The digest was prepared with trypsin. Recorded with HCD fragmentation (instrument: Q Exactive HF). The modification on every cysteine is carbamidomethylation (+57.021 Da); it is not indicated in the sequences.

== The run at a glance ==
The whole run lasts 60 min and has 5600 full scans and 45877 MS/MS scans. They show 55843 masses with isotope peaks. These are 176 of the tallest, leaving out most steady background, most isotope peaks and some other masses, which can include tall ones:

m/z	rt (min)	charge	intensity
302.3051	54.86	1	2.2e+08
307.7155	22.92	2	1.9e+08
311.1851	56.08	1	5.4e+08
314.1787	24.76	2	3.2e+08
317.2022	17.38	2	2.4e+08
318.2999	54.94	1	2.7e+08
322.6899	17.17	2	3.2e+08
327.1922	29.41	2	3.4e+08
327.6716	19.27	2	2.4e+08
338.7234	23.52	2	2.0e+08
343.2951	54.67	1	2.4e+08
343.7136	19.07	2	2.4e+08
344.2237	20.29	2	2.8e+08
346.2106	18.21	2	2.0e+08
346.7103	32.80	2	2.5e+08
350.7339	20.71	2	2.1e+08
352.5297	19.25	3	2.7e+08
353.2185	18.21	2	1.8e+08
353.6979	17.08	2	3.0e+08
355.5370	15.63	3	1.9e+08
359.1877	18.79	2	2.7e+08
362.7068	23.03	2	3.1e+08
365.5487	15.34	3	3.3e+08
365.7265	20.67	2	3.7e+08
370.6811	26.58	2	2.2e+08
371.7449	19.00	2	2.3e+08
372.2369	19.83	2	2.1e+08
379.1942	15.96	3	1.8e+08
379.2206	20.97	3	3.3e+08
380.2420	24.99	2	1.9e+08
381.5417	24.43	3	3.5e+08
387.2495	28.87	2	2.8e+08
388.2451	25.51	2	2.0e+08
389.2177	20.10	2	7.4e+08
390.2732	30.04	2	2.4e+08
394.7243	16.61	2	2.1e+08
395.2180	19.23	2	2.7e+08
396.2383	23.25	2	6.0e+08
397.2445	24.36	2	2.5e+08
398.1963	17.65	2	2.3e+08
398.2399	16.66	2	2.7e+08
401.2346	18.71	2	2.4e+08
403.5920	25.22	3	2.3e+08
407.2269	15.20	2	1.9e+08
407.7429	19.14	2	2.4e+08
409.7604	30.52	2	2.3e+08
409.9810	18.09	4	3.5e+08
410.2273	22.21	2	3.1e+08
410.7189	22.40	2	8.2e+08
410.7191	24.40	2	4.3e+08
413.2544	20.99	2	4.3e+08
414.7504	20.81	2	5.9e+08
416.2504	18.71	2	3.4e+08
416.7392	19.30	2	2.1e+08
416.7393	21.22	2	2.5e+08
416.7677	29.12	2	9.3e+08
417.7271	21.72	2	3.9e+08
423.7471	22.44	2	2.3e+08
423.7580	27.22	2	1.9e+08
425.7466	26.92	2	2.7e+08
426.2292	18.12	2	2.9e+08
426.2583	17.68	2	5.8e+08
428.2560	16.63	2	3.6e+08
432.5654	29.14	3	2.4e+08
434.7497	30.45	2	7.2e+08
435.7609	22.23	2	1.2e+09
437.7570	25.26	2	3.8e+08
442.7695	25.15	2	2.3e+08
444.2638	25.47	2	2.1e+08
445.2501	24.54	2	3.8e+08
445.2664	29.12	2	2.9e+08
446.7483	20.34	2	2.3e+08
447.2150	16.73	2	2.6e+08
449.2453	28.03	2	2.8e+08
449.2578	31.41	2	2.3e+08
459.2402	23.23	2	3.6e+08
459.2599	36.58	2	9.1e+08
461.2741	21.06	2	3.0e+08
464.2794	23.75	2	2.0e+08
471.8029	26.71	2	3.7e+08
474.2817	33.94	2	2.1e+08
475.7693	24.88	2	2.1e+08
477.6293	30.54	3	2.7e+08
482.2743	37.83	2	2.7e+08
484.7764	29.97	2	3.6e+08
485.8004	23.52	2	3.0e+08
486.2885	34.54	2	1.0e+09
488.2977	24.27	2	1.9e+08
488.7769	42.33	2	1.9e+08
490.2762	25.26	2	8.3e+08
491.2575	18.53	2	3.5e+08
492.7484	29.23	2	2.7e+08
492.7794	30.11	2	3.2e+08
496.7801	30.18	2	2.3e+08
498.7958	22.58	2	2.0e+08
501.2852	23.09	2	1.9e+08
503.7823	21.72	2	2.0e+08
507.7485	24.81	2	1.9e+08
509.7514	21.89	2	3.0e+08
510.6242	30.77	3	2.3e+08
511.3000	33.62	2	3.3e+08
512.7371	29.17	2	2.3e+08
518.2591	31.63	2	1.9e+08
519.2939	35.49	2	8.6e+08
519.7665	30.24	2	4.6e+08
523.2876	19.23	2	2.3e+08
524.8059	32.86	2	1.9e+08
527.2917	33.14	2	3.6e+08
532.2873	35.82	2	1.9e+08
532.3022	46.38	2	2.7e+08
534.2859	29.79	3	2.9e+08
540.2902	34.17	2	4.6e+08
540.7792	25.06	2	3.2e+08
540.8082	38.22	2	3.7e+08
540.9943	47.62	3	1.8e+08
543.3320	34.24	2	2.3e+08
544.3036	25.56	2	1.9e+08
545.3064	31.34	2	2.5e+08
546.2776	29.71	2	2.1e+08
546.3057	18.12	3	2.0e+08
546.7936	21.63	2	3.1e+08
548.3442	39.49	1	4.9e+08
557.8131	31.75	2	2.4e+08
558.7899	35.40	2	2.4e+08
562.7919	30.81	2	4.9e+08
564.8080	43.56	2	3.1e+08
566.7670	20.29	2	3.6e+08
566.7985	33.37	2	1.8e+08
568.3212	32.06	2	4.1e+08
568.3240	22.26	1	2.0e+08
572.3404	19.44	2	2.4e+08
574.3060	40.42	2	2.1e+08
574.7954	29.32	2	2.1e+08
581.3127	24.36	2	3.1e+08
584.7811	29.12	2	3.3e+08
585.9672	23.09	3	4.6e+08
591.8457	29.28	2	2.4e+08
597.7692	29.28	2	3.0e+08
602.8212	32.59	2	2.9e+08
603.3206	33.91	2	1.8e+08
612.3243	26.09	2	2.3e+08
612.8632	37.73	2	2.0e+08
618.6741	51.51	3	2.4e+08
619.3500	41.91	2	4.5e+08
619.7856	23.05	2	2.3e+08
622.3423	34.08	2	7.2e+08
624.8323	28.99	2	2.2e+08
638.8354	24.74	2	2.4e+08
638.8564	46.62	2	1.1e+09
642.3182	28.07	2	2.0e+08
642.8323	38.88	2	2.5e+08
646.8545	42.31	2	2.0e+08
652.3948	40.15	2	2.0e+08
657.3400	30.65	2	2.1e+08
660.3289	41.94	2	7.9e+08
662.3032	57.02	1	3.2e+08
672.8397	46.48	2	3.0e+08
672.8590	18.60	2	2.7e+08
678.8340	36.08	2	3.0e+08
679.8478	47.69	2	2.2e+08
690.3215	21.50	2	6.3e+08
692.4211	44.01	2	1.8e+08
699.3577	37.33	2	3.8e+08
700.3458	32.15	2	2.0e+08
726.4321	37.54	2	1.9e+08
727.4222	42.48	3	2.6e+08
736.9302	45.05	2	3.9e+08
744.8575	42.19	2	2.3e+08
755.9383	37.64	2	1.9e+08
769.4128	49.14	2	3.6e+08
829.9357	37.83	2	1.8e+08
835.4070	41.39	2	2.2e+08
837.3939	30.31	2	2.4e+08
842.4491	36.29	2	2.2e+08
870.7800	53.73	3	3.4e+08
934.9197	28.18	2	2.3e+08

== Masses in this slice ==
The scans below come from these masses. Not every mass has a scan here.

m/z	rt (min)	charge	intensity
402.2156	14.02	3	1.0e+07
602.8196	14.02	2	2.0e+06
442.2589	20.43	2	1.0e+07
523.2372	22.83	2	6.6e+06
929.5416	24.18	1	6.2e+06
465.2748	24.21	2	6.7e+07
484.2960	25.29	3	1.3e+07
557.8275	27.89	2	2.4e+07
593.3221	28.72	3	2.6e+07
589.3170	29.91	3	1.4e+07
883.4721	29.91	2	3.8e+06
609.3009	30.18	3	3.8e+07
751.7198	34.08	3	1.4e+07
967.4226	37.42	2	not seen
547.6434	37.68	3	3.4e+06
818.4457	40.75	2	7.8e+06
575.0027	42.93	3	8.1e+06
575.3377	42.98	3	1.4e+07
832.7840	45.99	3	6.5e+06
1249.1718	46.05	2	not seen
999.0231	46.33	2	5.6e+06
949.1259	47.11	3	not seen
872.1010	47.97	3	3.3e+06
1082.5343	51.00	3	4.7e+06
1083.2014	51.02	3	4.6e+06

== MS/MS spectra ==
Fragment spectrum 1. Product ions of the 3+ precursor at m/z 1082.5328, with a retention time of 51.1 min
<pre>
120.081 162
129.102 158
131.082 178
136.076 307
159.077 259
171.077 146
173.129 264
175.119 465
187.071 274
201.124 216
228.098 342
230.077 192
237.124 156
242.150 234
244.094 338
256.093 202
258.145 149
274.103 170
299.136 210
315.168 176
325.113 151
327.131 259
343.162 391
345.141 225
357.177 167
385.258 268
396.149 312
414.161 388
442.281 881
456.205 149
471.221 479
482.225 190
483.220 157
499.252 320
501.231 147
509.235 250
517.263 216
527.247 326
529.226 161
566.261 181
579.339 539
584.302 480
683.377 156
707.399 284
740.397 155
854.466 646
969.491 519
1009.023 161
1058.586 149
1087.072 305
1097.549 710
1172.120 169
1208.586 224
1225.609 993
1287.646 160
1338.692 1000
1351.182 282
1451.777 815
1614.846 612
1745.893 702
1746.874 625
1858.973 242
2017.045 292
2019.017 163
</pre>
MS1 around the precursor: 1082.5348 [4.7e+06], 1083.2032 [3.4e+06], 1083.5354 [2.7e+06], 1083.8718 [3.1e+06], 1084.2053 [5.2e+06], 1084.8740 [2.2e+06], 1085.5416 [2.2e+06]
Matched peaks:
175.119 → y_1 +R
385.258 → y_3 +PI
442.281 → y_4 +G
579.339 → y_5 +H
707.399 → y_6 +Q
854.466 → y_7 +F
969.491 → y_8 +D
1097.549 → y_9 +Q
1225.609 → y_10 +Q
1338.692 → y_11 +L
1451.777 → y_12 +L
1614.846 → y_13 +Y
1745.893 → y_14 +M
1858.973 → y_15 +I
2017.045 → y_17 +SA
1009.023 → y_17^2+
1087.072 → y_19^2+ +GV
1172.120 → y_21^2+ +GI
1351.182 → y_25^2+
187.071 → b_2 +AD
244.094 → b_3 +G
345.141 → b_4 +T
1208.586 → y_10-17
327.131 → b_4-18
414.161 → b_5-18
527.247 → b_6-18
159.077 → a_2
173.129 → SL-28 internal
201.124 → SL internal
242.150 → LQ internal
256.093 → DGT-18 internal
258.145 → SLG internal
274.103 → DGT internal
315.168 → GVSA internal
343.162 → DGIG internal
357.177 → LGAD internal
120.081 → imm(F)
136.076 → imm(Y)
Plausible peptides:
1. ADGTSLGADDGIGVSAIMYLLQQDFQHGPIR [0.99]

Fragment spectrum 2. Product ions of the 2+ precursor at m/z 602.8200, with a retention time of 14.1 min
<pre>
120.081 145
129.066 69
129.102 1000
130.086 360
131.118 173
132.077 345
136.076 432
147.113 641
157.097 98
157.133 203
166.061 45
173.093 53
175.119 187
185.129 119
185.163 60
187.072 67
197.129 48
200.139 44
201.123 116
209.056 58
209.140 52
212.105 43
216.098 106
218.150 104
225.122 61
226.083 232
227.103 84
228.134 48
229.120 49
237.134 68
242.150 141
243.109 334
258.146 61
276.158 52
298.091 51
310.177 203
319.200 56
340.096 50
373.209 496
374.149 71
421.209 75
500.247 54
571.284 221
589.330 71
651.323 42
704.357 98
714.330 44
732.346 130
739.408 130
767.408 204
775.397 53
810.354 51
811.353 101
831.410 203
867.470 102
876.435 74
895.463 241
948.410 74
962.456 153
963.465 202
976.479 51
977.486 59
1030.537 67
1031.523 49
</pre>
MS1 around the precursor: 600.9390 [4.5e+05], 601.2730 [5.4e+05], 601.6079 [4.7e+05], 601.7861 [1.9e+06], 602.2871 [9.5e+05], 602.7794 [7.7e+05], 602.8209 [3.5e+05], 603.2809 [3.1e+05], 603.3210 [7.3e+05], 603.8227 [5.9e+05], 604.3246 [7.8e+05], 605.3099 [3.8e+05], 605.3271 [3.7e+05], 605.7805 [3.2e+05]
Matched peaks:
147.113 → y_1 +K
310.177 → y_2 +Y
500.247 → b_4
571.284 → b_5 +A
767.408 → b_7 +PV
895.463 → b_8 +Q
129.102 → y_1-18
130.086 → y_1-17
421.209 → y_3-17
739.408 → a_7
867.470 → a_8
136.076 → imm(Y)
Plausible peptides:
1. VRDEAPVQYK [0.99]

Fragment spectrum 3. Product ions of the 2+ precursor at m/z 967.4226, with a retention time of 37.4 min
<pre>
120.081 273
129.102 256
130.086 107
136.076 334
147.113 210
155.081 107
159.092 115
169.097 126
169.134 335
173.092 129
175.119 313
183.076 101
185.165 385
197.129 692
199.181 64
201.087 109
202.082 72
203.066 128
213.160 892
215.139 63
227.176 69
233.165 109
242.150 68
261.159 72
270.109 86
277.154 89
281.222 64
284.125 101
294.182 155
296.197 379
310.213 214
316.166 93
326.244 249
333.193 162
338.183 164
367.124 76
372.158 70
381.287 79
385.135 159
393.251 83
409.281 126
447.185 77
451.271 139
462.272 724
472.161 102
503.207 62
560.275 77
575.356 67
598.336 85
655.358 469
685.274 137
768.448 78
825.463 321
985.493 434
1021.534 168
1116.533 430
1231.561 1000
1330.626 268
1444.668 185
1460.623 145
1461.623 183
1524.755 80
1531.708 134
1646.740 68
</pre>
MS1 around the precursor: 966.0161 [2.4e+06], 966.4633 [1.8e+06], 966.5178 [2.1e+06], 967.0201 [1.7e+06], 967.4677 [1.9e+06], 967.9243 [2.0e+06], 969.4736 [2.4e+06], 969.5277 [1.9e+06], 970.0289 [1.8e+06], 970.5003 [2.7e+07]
Matched peaks:
175.119 → y_1 +R
338.183 → y_2 +Y
451.271 → y_3 +L
598.336 → y_4 +F
655.358 → y_5 +G
768.448 → y_6 +I
825.463 → y_7 +G
985.493 → y_8 +C
1116.533 → y_9 +M
1231.561 → y_10 +D
1330.626 → y_11 +V
1444.668 → y_12 +N
1531.708 → y_13 +S
1646.740 → y_14 +D
201.087 → b_2 +EA
183.076 → b_2-18
270.109 → b_3-18
385.135 → b_4-18
685.274 → b_7-18
173.092 → a_2
202.082 → SN internal
203.066 → SD internal
233.165 → FL-28 internal
261.159 → FL internal
277.154 → LY internal
120.081 → imm(F)
136.076 → imm(Y)
Plausible peptides:
1. EASDSNVDMCGIGFLYR [0.99]

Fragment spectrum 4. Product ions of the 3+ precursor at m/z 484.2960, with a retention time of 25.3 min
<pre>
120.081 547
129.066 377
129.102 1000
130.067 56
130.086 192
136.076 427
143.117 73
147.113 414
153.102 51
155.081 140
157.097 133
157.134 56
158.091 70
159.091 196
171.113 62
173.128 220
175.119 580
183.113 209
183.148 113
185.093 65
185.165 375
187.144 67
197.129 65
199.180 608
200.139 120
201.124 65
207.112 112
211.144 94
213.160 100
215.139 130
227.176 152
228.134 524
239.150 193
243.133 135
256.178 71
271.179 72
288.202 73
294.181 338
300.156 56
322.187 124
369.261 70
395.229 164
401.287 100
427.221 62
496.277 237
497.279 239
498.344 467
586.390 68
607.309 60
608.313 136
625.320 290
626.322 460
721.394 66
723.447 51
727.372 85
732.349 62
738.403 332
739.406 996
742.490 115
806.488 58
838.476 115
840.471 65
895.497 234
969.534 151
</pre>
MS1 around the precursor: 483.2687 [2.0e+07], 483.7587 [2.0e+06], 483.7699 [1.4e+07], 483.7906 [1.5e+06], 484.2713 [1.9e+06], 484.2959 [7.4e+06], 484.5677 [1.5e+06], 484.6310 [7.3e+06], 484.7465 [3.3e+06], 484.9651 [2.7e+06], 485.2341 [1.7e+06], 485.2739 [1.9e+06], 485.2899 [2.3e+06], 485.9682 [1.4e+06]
Matched peaks:
175.119 → y_1 +R
288.202 → y_2 +I
401.287 → y_3 +L
498.344 → y_4 +P
969.534 → y_9
227.176 → b_2 +IL
723.447 → b_7
158.091 → y_1-17
271.179 → y_2-17
806.488 → b_8-18
199.180 → a_2
Plausible peptides:
1. ILVRPSGTEPLIR [0.99]
Likely also present: AGVLETTFK (2+, m/z 483.27): b_2 129.066, y_1 147.113, b_3 228.134, y_2 294.181, y_3 395.229, y_4 496.277, y_5 625.320, y_6 738.403

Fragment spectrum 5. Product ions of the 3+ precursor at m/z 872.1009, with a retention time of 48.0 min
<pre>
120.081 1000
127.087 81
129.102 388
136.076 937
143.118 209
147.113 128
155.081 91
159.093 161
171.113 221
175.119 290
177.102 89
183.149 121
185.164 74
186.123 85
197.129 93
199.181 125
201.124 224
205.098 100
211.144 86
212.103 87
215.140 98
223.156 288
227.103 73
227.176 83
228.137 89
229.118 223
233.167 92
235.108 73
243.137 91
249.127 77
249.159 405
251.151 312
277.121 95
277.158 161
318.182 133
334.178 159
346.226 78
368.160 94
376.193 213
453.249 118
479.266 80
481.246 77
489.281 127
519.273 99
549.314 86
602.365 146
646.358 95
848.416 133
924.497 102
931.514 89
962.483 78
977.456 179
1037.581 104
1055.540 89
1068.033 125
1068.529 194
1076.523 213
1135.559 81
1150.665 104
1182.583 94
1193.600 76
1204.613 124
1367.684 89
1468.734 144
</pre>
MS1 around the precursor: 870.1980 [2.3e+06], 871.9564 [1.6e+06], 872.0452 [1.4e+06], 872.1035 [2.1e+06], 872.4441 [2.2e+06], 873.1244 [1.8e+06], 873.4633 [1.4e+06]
Matched peaks:
175.119 → y_1 +R
646.358 → y_6
848.416 → y_8 +SD
977.456 → y_9 +E
1076.523 → y_10 +V
1204.613 → y_11 +K
1367.684 → y_12 +Y
1468.734 → y_13 +T
962.483 → y_17^2+
1055.540 → y_19^2+ +SV
1193.600 → y_21^2+ +FE
229.118 → b_2 +ID
376.193 → b_3 +F
1135.559 → b_20^2+
201.124 → a_2
143.118 → GL-28 internal
171.113 → GL internal
215.140 → IE-28 internal
243.137 → IE internal
249.127 → FE-28 internal
277.121 → FE internal
120.081 → imm(F)
136.076 → imm(Y)
Plausible peptides:
1. IDFESVIENVTYKVESDEATGLR [0.99]

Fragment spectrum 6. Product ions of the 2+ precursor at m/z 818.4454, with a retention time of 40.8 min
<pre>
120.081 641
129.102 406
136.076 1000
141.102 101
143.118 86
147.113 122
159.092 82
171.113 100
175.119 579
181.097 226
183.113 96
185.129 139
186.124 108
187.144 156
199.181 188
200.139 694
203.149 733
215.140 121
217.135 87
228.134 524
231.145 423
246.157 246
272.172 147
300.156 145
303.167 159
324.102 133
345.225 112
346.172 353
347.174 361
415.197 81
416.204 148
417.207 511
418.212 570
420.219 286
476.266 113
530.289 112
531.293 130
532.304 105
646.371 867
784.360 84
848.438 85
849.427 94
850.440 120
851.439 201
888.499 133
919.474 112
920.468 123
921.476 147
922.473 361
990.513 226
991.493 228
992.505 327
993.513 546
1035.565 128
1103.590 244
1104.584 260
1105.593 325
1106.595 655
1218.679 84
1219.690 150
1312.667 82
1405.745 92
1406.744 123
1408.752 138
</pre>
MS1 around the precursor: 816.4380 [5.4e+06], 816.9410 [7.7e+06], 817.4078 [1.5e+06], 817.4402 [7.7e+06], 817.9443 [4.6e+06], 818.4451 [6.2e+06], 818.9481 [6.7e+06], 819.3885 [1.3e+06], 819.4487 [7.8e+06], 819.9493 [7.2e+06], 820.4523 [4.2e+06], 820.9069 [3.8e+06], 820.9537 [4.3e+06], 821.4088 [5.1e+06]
Matched peaks: none made
Plausible peptides: no confident match

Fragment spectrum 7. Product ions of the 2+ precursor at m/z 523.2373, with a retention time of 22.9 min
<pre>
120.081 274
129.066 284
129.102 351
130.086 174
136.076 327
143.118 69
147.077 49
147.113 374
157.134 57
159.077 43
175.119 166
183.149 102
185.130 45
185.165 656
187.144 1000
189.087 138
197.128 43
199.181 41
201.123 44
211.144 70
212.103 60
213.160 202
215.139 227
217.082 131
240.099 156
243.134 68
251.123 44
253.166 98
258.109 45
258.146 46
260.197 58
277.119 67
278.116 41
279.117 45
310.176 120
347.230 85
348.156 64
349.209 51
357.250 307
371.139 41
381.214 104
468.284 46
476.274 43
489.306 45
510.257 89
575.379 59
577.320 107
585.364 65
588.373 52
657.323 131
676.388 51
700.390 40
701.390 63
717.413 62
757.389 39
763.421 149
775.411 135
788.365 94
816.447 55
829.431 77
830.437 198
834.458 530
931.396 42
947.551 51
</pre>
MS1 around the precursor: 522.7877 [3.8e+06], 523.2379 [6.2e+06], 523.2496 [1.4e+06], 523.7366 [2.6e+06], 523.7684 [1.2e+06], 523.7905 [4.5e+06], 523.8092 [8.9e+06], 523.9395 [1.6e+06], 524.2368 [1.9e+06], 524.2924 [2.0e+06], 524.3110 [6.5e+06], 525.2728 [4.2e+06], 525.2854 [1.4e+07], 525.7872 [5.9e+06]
Matched peaks:
147.113 → y_1 +K
310.176 → y_2 +Y
381.214 → y_3 +A
510.257 → y_4 +E
657.323 → y_5 +F
788.365 → y_6 +M
258.109 → b_2 +EQ
129.102 → y_1-18
130.086 → y_1-17
240.099 → b_2-18
371.139 → b_3-18
348.156 → FEA internal
120.081 → imm(F)
136.076 → imm(Y)
Plausible peptides:
1. EQMFEAYK [0.99]
Likely also present: TLEDVEPIK (2+, m/z 522.28): b_2 215.139, y_2 260.197, y_3 357.250, y_5 585.364, y_6 700.390, y_7 829.431

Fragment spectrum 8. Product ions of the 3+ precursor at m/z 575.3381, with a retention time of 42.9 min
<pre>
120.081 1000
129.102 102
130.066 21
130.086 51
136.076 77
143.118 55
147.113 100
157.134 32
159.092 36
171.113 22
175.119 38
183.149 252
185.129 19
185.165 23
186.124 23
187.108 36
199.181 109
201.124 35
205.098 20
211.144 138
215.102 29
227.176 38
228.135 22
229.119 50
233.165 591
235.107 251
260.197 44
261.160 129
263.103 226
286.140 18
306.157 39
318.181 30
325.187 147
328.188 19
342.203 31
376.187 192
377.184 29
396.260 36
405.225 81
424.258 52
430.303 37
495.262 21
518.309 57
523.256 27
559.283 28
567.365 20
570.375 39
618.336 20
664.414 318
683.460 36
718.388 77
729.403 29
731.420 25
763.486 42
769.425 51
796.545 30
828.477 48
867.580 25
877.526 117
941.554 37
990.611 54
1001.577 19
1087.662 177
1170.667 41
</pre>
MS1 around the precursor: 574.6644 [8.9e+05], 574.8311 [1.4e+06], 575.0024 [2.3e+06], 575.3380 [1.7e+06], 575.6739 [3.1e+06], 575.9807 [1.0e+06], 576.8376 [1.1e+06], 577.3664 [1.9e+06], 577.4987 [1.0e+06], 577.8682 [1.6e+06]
Matched peaks:
147.113 → y_1 +K
260.197 → y_2 +I
430.303 → y_4 +AV
567.365 → y_5 +H
664.414 → y_6 +P
763.486 → y_7 +V
877.526 → y_8 +N
990.611 → y_9 +L
1087.662 → y_10 +P
261.160 → b_2 +FI
376.187 → b_3 +D
523.256 → b_4 +F
129.102 → y_1-18
130.086 → y_1-17
233.165 → a_2
495.262 → a_4
143.118 → AV-28 internal
171.113 → AV internal
183.149 → LP-28 internal
201.124 → ID-28 internal
211.144 → LP internal
228.135 → LN internal
229.119 → ID internal
235.107 → DF-28 internal
263.103 → DF internal
306.157 → PHA internal
325.187 → PLN internal
405.225 → VPHA internal
424.258 → PLNV internal
518.309 → PHAVI internal
120.081 → imm(F)
Plausible peptides:
1. FIDFLPLNVPHAVIK picked at isotope +1 [0.99]

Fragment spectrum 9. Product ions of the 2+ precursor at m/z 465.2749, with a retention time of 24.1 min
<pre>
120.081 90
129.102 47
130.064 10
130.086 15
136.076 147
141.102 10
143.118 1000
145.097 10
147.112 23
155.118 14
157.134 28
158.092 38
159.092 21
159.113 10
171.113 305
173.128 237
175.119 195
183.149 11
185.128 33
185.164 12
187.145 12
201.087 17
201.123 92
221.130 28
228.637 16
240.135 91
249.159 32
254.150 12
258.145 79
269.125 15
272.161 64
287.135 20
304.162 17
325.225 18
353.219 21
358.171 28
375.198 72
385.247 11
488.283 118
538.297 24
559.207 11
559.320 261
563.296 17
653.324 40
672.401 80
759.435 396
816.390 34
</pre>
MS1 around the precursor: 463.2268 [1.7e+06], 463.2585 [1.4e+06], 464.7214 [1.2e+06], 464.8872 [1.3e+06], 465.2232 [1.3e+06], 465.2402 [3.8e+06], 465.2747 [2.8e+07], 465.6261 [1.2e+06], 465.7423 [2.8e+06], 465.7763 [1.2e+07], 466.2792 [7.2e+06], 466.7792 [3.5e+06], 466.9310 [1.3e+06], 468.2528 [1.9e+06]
Matched peaks:
175.119 → y_1 +R
304.162 → y_2 +E
375.198 → y_3 +A
488.283 → y_4 +L
559.320 → y_5 +A
672.401 → y_6 +L
759.435 → y_7 +S
171.113 → b_2 +AV
258.145 → b_3 +S
158.092 → y_1-17
287.135 → y_2-17
358.171 → y_3-17
240.135 → b_3-18
353.219 → b_4-18
143.118 → a_2
157.134 → LA-28 internal
173.128 → SL-28 internal
185.128 → LA internal
201.087 → AE internal
201.123 → SL internal
254.150 → SLA-18 internal
272.161 → SLA internal
385.247 → SLAL internal
Plausible peptides:
1. AVSLALAER [0.99]

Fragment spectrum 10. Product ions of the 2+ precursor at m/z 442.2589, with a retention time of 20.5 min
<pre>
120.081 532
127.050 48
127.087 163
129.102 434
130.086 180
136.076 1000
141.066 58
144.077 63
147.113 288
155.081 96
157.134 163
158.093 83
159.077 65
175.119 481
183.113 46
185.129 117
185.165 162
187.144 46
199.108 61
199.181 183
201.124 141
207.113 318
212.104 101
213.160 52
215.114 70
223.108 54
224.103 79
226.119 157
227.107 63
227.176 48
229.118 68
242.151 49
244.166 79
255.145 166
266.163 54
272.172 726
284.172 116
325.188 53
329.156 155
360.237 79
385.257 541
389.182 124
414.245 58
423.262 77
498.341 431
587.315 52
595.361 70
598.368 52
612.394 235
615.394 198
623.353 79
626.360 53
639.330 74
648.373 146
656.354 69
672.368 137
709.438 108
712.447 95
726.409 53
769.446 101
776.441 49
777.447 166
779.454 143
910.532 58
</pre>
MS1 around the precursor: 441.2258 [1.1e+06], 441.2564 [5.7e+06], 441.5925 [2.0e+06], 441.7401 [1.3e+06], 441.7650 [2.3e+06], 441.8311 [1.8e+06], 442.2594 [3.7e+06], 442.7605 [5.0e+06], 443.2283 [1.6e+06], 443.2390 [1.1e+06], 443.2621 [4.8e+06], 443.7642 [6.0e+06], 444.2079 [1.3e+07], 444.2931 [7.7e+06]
Matched peaks:
175.119 → y_1 +R
272.172 → y_2 +P
385.257 → y_3 +I
498.341 → y_4 +I
709.438 → y_6 +PN
158.093 → y_1-17
255.145 → y_2-17
595.361 → y_5-17
144.077 → a_2
325.188 → PNI internal
Plausible peptides:
1. NGPNIIPR picked at isotope +3 [0.98]

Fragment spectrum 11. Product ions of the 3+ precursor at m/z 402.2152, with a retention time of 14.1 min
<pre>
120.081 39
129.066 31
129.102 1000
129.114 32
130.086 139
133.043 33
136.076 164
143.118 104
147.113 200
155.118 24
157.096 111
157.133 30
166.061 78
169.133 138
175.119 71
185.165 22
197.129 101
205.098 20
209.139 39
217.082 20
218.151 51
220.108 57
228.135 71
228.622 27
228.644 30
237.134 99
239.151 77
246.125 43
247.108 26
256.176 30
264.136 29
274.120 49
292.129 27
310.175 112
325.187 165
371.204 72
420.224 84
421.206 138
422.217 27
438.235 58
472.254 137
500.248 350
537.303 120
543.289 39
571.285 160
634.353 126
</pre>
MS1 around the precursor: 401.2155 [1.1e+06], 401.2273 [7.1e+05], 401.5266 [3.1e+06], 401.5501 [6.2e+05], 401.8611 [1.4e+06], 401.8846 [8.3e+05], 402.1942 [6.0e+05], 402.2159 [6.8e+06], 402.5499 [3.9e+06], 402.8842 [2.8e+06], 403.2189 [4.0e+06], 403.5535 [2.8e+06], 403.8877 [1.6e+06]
Same neutral mass as scan 2, in a different charge state and at about the same time. Shared peaks include that scan's b_4, b_5, y_1 and y_2.
Matched peaks:
147.113 → y_1 +K
310.175 → y_2 +Y
438.235 → y_3 +Q
537.303 → y_4 +V
634.353 → y_5 +P
256.176 → b_2 +VR
371.204 → b_3 +D
500.248 → b_4 +E
571.285 → b_5 +A
129.102 → y_1-18
130.086 → y_1-17
420.224 → y_3-18
421.206 → y_3-17
239.151 → b_2-17
120.081 → b_2-17^2+
472.254 → a_4
543.289 → a_5
325.187 → PVQ internal
129.114 → imm(R)
136.076 → imm(Y)
Plausible peptides:
1. VRDEAPVQYK [0.99]

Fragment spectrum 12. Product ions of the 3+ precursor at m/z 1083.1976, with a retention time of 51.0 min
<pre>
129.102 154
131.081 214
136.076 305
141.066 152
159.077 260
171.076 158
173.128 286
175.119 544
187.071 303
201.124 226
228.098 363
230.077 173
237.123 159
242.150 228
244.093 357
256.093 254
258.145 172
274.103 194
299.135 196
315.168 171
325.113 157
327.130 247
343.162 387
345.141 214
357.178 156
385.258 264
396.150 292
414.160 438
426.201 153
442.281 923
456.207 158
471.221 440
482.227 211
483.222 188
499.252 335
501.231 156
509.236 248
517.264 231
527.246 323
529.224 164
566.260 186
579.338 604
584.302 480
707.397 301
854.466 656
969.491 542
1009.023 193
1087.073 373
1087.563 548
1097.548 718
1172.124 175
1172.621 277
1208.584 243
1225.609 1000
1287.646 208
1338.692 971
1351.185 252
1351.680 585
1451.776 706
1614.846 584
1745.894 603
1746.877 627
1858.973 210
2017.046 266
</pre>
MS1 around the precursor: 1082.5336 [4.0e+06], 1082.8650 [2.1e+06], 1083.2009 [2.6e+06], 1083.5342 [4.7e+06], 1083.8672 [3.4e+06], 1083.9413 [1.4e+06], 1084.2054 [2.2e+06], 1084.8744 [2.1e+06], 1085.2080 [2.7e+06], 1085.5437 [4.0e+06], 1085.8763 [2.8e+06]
Matched peaks:
175.119 → y_1 +R
385.258 → y_3 +PI
442.281 → y_4 +G
579.338 → y_5 +H
707.397 → y_6 +Q
854.466 → y_7 +F
969.491 → y_8 +D
1097.548 → y_9 +Q
1225.609 → y_10 +Q
1338.692 → y_11 +L
1451.776 → y_12 +L
1614.846 → y_13 +Y
1745.894 → y_14 +M
1858.973 → y_15 +I
2017.046 → y_17 +SA
1009.023 → y_17^2+
1087.073 → y_19^2+ +GV
1172.124 → y_21^2+ +GI
1351.185 → y_25^2+
187.071 → b_2 +AD
244.093 → b_3 +G
345.141 → b_4 +T
1208.584 → y_10-17
327.130 → b_4-18
414.160 → b_5-18
527.246 → b_6-18
159.077 → a_2
173.128 → SL-28 internal
201.124 → SL internal
242.150 → LQ internal
256.093 → DGT-18 internal
258.145 → SLG internal
274.103 → DGT internal
315.168 → GVSA internal
343.162 → DGIG internal
357.178 → LGAD internal
136.076 → imm(Y)
1172.621 → y_21^2+ isotope
1351.680 → y_25^2+ isotope
Plausible peptides:
1. ADGTSLGADDGIGVSAIMYLLQQDFQHGPIR picked at isotope +2 [0.90]

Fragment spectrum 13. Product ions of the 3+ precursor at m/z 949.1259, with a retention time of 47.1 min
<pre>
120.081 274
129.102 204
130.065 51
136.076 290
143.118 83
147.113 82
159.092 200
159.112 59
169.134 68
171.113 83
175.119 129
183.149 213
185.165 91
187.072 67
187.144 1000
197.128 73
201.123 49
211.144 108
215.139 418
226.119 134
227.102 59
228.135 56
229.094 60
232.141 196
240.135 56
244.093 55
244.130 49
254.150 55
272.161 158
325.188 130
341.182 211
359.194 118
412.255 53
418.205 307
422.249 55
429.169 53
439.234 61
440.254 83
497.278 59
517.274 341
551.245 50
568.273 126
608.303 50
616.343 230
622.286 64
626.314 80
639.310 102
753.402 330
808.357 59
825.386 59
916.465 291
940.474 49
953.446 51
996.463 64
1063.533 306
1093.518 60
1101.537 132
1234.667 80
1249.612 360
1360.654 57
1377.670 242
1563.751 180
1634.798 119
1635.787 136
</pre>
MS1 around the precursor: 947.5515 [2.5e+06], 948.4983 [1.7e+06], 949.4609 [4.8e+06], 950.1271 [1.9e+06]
Matched peaks:
175.119 → y_1 +R
232.141 → y_2 +G
418.205 → y_4 +GE
517.274 → y_5 +V
616.343 → y_6 +V
753.402 → y_7 +H
916.465 → y_8 +Y
1063.533 → y_9 +F
1249.612 → y_10 +W
1377.670 → y_11 +Q
1563.751 → y_12 +W
1634.798 → y_13 +A
996.463 → y_16^2+ +NNE
1101.537 → y_18^2+ +PI
215.139 → b_2 +TL
272.161 → b_3 +G
359.194 → b_4 +S
1360.654 → y_11-17
197.128 → b_2-18
254.150 → b_3-18
341.182 → b_4-18
440.254 → b_5-18
497.278 → b_6-18
626.314 → b_7-18
187.144 → a_2
143.118 → LG-28 internal
171.113 → LG internal
183.149 → PI-28 internal
187.072 → GE internal
211.144 → PI internal
226.119 → GSV-18 internal
227.102 → EP internal
228.135 → IN internal
229.094 → NN internal
244.093 → NE internal
244.130 → GSV internal
325.188 → PIN internal
439.234 → PINN internal
568.273 → PINNE internal
639.310 → PINNEA internal
120.081 → imm(F)
136.076 → imm(Y)
159.092 → imm(W)
Plausible peptides:
1. TLGSVGEPINNEAWQWFYHVVGEGR [0.99]

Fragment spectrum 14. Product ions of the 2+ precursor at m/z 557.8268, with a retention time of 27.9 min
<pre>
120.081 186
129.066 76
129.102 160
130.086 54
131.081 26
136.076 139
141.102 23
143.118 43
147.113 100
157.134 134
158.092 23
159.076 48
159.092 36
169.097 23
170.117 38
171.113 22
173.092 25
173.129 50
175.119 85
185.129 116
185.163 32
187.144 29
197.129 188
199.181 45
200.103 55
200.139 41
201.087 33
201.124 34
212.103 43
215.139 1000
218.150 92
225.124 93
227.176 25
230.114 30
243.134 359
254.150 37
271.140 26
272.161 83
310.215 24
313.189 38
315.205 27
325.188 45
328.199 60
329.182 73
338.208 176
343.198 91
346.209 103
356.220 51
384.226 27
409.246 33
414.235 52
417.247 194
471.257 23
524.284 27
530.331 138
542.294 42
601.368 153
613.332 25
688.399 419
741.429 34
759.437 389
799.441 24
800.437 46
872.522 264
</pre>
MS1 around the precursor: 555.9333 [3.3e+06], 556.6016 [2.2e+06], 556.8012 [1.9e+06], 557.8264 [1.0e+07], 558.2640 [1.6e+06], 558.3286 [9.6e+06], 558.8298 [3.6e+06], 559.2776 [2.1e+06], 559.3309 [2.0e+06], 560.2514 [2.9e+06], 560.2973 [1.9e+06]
Matched peaks:
147.113 → y_1 +K
218.150 → y_2 +A
346.209 → y_3 +Q
417.247 → y_4 +A
530.331 → y_5 +L
601.368 → y_6 +A
688.399 → y_7 +S
759.437 → y_8 +A
872.522 → y_9 +L
243.134 → b_2 +EI
356.220 → b_3 +L
129.102 → y_1-18
130.086 → y_1-17
200.139 → y_2-18
201.124 → y_2-17
328.199 → y_3-18
329.182 → y_3-17
741.429 → y_8-18
225.124 → b_2-18
338.208 → b_3-18
409.246 → b_4-18
215.139 → a_2
131.081 → AS-28 internal
157.134 → LA-28 internal
159.076 → AS internal
185.129 → LA internal
199.181 → IL-28 internal
200.103 → AQ internal
212.103 → ASA-18 internal
227.176 → IL internal
230.114 → ASA internal
254.150 → LAS-18 internal
271.140 → AQA internal
272.161 → LAS internal
313.189 → LAQ internal
343.198 → LASA internal
384.226 → ALAQ internal
Plausible peptides:
1. EILASALAQAK [0.99]

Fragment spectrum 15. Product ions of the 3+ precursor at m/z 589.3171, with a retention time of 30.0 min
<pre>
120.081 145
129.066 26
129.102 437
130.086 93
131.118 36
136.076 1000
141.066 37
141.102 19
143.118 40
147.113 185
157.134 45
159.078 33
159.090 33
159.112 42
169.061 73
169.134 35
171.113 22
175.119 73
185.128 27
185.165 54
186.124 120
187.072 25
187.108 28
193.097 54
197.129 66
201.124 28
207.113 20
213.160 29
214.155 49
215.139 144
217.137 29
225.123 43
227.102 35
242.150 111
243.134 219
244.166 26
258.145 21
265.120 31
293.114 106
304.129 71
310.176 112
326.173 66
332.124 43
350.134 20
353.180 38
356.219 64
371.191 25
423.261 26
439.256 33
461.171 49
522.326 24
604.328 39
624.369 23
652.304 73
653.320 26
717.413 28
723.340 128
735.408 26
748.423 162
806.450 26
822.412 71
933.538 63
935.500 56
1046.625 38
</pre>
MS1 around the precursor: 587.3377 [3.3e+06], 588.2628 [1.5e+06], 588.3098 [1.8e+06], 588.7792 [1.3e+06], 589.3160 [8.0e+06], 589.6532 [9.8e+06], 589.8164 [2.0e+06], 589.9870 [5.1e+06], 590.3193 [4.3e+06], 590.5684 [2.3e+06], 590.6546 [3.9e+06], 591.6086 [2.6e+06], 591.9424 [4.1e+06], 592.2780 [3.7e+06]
Matched peaks:
147.113 → y_1 +K
310.176 → y_2 +Y
423.261 → y_3 +I
522.326 → y_4 +V
748.423 → y_6 +PE
933.538 → y_8 +GK
1046.625 → y_9 +I
187.072 → b_2 +EG
350.134 → b_3 +Y
129.102 → y_1-18
130.086 → y_1-17
169.061 → b_2-18
332.124 → b_3-18
461.171 → b_4-18
159.078 → a_2
326.173 → PEV internal
353.180 → ELQ-18 internal
371.191 → ELQ internal
439.256 → PEVI internal
136.076 → imm(Y)
Plausible peptides:
1. EGYELQIGKPEVIYK [0.99]

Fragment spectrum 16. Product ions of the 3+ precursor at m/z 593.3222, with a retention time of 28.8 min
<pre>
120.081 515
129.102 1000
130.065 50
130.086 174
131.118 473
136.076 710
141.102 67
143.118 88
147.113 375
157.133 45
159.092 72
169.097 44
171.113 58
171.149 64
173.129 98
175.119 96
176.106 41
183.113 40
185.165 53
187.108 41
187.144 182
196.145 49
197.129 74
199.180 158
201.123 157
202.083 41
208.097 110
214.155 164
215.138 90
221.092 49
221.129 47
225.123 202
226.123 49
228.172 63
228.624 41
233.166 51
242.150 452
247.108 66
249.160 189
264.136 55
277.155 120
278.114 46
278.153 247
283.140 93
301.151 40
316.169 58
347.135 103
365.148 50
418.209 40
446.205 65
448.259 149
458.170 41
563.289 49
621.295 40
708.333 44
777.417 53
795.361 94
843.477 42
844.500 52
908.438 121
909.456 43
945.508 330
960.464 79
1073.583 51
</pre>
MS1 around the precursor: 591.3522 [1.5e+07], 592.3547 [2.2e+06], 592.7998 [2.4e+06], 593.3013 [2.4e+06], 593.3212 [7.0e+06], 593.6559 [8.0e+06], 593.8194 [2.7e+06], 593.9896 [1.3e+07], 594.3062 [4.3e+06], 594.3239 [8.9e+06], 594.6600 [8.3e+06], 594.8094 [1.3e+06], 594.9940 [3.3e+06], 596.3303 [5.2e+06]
Matched peaks:
147.113 → y_1 +K
278.153 → y_2 +M
448.259 → y_4 +GL
563.289 → y_5 +D
777.417 → y_7 +TI
945.508 → y_9 +PA
242.150 → b_2 +IQ
129.102 → y_1-18
130.086 → y_1-17
225.123 → b_2-17
214.155 → a_2
202.083 → GGS internal
278.114 → YGG internal
301.151 → GGSV internal
365.148 → YGGS internal
136.076 → imm(Y)
226.123 → b_2-17 isotope
Plausible peptides:
1. IQYGGSVKPATIDGLMK [0.99]

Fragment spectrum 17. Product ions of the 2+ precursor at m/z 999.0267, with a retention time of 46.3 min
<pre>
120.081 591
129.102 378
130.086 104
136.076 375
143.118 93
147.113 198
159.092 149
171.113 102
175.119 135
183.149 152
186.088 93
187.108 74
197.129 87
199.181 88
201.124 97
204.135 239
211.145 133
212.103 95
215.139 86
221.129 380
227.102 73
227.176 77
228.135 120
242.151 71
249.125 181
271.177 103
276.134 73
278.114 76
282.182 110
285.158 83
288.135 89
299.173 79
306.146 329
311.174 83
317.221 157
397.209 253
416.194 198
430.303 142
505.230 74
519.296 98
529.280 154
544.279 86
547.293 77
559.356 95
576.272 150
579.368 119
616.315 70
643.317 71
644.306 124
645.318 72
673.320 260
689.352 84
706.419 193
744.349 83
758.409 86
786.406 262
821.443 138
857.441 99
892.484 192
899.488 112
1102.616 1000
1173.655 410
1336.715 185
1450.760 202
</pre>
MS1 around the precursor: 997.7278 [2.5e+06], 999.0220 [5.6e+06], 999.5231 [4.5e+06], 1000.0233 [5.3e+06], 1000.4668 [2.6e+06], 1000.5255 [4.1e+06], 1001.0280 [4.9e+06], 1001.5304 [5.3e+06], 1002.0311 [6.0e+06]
Matched peaks:
147.113 → y_1 +K
204.135 → y_2 +G
317.221 → y_3 +L
430.303 → y_4 +L
706.419 → y_6 +FE
821.443 → y_7 +D
892.484 → y_8 +A
1102.616 → y_10 +PI
1173.655 → y_11 +A
1336.715 → y_12 +Y
1450.760 → y_13 +N
249.125 → b_2 +TF
306.146 → b_3 +G
547.293 → b_6 +AGL
129.102 → y_1-18
130.086 → y_1-17
187.108 → y_2-17
288.135 → b_3-18
416.194 → b_5-18
529.280 → b_6-18
643.317 → b_7-18
644.306 → b_7-17
221.129 → a_2
519.296 → a_6
143.118 → GL-28 internal
171.113 → GL internal
183.149 → PI-28 internal
186.088 → GAG internal
199.181 → LL-28 internal
211.145 → PI internal
227.176 → LL internal
228.135 → LN internal
242.151 → AGL internal
276.134 → FGA internal
278.114 → NY internal
282.182 → API internal
285.158 → GLN internal
299.173 → GAGL internal
397.209 → PIAD internal
505.230 → DFEL internal
544.279 → PIADF internal
673.320 → PIADFE internal
120.081 → imm(F)
136.076 → imm(Y)
Plausible peptides:
1. TFGAGLNYAPIADFELLGK [0.99]

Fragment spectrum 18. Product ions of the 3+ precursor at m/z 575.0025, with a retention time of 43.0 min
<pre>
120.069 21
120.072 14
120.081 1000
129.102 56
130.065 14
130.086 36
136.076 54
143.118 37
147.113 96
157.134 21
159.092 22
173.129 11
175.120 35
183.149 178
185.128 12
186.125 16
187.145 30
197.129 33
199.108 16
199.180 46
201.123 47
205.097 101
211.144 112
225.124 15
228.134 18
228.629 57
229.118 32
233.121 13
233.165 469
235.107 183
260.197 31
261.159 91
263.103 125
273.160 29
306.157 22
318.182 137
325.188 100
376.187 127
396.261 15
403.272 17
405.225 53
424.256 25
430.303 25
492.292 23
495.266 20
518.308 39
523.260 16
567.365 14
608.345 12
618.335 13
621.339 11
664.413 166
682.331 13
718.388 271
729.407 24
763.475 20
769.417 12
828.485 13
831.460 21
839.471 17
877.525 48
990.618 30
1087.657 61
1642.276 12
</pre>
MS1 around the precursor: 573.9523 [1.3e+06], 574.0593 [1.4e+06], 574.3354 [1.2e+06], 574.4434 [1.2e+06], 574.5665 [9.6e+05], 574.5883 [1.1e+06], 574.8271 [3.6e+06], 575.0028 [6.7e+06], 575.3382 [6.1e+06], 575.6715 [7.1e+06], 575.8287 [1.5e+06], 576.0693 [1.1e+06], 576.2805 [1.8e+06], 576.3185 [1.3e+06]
Matched peaks:
147.113 → y_1 +K
260.197 → y_2 +I
430.303 → y_4 +AV
567.365 → y_5 +H
664.413 → y_6 +P
763.475 → y_7 +V
877.525 → y_8 +N
990.618 → y_9 +L
1087.657 → y_10 +P
261.159 → b_2 +FI
376.187 → b_3 +D
523.260 → b_4 +F
129.102 → y_1-18
130.086 → y_1-17
618.335 → b_5-18
233.165 → a_2
183.149 → LP-28 internal
197.129 → VP internal
201.123 → ID-28 internal
211.144 → LP internal
228.134 → LN internal
229.118 → ID internal
235.107 → DF-28 internal
263.103 → DF internal
306.157 → PHA internal
325.188 → PLN internal
405.225 → VPHA internal
424.256 → PLNV internal
518.308 → PHAVI internal
120.081 → imm(F)
Plausible peptides:
1. FIDFLPLNVPHAVIK [0.99]

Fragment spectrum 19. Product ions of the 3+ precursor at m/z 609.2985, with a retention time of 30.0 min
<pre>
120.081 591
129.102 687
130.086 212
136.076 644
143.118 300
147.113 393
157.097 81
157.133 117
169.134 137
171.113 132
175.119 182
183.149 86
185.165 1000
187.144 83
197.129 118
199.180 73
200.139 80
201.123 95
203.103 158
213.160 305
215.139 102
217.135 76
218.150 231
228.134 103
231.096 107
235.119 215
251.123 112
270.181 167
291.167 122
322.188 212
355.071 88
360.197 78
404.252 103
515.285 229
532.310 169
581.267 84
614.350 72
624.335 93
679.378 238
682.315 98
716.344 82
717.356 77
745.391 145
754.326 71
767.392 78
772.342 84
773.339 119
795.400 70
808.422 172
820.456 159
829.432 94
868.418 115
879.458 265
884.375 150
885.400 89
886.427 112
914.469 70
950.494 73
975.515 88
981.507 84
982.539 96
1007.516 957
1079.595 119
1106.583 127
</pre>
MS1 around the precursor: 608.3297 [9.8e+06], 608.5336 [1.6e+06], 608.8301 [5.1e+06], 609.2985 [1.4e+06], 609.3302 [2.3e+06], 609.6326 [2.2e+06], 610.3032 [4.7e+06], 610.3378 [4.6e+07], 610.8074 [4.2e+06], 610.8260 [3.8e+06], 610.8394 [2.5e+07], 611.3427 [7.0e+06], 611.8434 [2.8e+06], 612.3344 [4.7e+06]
Matched peaks:
175.119 → y_1 +R
322.188 → y_2 +F
581.267 → y_5 +SGD
682.315 → y_6 +T
884.375 → y_8 +SD
231.096 → b_2 +TE
716.344 → b_6
829.432 → b_7 +I
203.103 → a_2
120.081 → imm(F)
Plausible peptides:
1. TELEKDIISDTSGDFR [0.99]

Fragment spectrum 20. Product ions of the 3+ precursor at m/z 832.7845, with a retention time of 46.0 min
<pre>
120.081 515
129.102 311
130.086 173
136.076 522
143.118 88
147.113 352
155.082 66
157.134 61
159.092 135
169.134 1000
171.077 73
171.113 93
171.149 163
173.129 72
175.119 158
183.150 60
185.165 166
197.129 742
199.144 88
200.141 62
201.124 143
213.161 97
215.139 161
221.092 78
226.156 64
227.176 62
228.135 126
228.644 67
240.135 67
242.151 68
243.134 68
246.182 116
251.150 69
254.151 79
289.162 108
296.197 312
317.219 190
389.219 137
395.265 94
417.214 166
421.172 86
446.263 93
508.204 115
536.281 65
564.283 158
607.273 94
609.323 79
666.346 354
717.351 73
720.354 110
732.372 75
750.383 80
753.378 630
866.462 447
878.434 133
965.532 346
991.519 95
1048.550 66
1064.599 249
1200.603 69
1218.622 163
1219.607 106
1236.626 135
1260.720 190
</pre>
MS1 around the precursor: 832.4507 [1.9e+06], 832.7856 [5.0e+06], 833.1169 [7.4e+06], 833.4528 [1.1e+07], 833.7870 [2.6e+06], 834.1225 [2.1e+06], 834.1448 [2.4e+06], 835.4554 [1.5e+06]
Matched peaks:
147.113 → y_1 +K
246.182 → y_2 +V
317.219 → y_3 +A
446.263 → y_4 +E
609.323 → y_5 +Y
666.346 → y_6 +G
753.378 → y_7 +S
866.462 → y_8 +L
965.532 → y_9 +V
1064.599 → y_10 +V
1260.720 → y_12 +PV
221.092 → b_2 +YG
417.214 → b_4 +PV
564.283 → b_5 +F
750.383 → b_7 +SV
878.434 → b_8 +Q
991.519 → b_9 +L
1048.550 → b_10 +G
1236.626 → b_12 +ST
129.102 → y_1-18
130.086 → y_1-17
732.372 → b_7-18
1218.622 → b_12-18
1219.607 → b_12-17
389.219 → a_4
143.118 → LG-28 internal
155.082 → GP internal
169.134 → PV-28 internal
171.113 → LG internal
171.149 → VV-28 internal
173.129 → LS-28 internal
185.165 → VL-28 internal
197.129 → PV internal
199.144 → VV internal
200.141 → VQ-28 internal
201.124 → LS internal
213.161 → VL internal
228.135 → VQ internal
242.151 → QL internal
254.151 → GPV internal
296.197 → PVV internal
395.265 → PVVV internal
421.172 → GYEA internal
120.081 → imm(F)
136.076 → imm(Y)
Plausible peptides:
1. YGPVFSVQLGSTPVVVLSGYEAVK [0.99]

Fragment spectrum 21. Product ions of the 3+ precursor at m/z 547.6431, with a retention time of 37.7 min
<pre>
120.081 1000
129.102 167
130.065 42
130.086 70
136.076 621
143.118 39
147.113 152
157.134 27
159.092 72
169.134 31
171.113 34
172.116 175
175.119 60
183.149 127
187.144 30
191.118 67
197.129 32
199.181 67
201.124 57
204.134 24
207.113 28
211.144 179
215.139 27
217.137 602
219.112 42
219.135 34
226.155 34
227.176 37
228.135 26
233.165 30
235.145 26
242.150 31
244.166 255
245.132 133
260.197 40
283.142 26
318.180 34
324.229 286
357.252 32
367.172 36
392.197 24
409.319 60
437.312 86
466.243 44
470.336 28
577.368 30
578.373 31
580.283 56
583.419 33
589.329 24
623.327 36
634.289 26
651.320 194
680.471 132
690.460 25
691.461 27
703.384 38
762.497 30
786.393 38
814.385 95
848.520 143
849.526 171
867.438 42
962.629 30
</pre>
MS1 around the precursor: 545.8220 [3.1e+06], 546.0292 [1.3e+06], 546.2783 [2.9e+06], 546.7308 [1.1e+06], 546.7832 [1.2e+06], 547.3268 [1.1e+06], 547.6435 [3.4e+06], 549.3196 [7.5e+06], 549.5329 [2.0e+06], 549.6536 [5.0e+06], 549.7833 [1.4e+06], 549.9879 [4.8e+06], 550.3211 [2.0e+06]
Matched peaks:
147.113 → y_1 +K
244.166 → y_2 +P
357.252 → y_3 +I
470.336 → y_4 +L
583.419 → y_5 +L
680.471 → y_6 +P
367.172 → b_4
466.243 → b_5 +V
580.283 → b_6 +N
651.320 → b_7 +A
814.385 → b_8 +Y
129.102 → y_1-18
130.086 → y_1-17
226.155 → y_2-18
634.289 → b_7-17
623.327 → a_7
786.393 → a_8
183.149 → PL-28 internal
199.181 → LL-28 internal
211.144 → PL internal
227.176 → LL internal
324.229 → PLL internal
437.312 → PLLI internal
120.081 → imm(F)
136.076 → imm(Y)
Plausible peptides:
1. ATGHVNAYFPLLIPK [0.99]

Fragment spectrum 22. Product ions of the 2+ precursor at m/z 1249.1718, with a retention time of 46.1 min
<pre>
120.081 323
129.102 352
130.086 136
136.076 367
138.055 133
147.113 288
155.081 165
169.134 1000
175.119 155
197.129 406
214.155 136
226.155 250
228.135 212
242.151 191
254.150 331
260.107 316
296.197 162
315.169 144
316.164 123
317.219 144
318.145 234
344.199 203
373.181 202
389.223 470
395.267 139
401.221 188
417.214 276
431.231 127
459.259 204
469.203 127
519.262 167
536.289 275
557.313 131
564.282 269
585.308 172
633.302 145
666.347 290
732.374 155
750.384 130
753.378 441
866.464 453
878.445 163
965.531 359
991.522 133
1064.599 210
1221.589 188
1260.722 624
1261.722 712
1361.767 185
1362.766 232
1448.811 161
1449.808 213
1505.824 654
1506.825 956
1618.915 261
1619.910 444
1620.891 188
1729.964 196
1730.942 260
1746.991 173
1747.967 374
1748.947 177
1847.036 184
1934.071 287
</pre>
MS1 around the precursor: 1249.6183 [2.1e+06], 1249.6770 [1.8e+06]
Matched peaks:
147.113 → y_1 +K
317.219 → y_3 +AV
666.347 → y_6 +GYE
753.378 → y_7 +S
866.464 → y_8 +L
965.531 → y_9 +V
1064.599 → y_10 +V
1260.722 → y_12 +PV
1361.767 → y_13 +T
1448.811 → y_14 +S
1505.824 → y_15 +G
1618.915 → y_16 +L
318.145 → b_3 +YGP
417.214 → b_4 +V
564.282 → b_5 +F
750.384 → b_7 +SV
878.445 → b_8 +Q
991.522 → b_9 +L
129.102 → y_1-18
130.086 → y_1-17
633.302 → b_6-18
732.374 → b_7-18
536.289 → a_5
254.150 → GPV internal
296.197 → PVV internal
315.169 → SVQ internal
344.199 → PVF internal
395.267 → PVVV internal
401.221 → GPVF internal
431.231 → PVFS internal
120.081 → imm(F)
136.076 → imm(Y)
1261.722 → y_12 isotope
1362.766 → y_13 isotope
1449.808 → y_14 isotope
1506.825 → y_15 isotope
1619.910 → y_16 isotope
Plausible peptides:
1. YGPVFSVQLGSTPVVVLSGYEAVK picked at isotope +1 [0.99]

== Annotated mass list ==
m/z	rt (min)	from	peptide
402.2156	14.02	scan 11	VRDEAPVQYK
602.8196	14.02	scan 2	VRDEAPVQYK
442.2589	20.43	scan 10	NGPNIIPR picked at isotope +3
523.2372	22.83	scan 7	EQMFEAYK
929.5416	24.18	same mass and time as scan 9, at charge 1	AVSLALAER
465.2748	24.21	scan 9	AVSLALAER
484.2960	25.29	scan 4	ILVRPSGTEPLIR
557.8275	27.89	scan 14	EILASALAQAK
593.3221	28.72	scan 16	IQYGGSVKPATIDGLMK
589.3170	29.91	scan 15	EGYELQIGKPEVIYK
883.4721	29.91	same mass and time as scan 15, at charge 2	EGYELQIGKPEVIYK
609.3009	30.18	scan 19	TELEKDIISDTSGDFR
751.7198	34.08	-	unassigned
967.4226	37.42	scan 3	EASDSNVDMCGIGFLYR
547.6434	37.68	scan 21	ATGHVNAYFPLLIPK
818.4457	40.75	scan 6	unassigned
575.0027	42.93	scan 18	FIDFLPLNVPHAVIK
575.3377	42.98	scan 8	FIDFLPLNVPHAVIK picked at isotope +1
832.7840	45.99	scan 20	YGPVFSVQLGSTPVVVLSGYEAVK
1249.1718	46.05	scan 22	YGPVFSVQLGSTPVVVLSGYEAVK picked at isotope +1
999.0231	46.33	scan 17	TFGAGLNYAPIADFELLGK
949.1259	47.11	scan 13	TLGSVGEPINNEAWQWFYHVVGEGR
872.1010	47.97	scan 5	IDFESVIENVTYKVESDEATGLR
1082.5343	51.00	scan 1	ADGTSLGADDGIGVSAIMYLLQQDFQHGPIR
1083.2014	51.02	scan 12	ADGTSLGADDGIGVSAIMYLLQQDFQHGPIR picked at isotope +2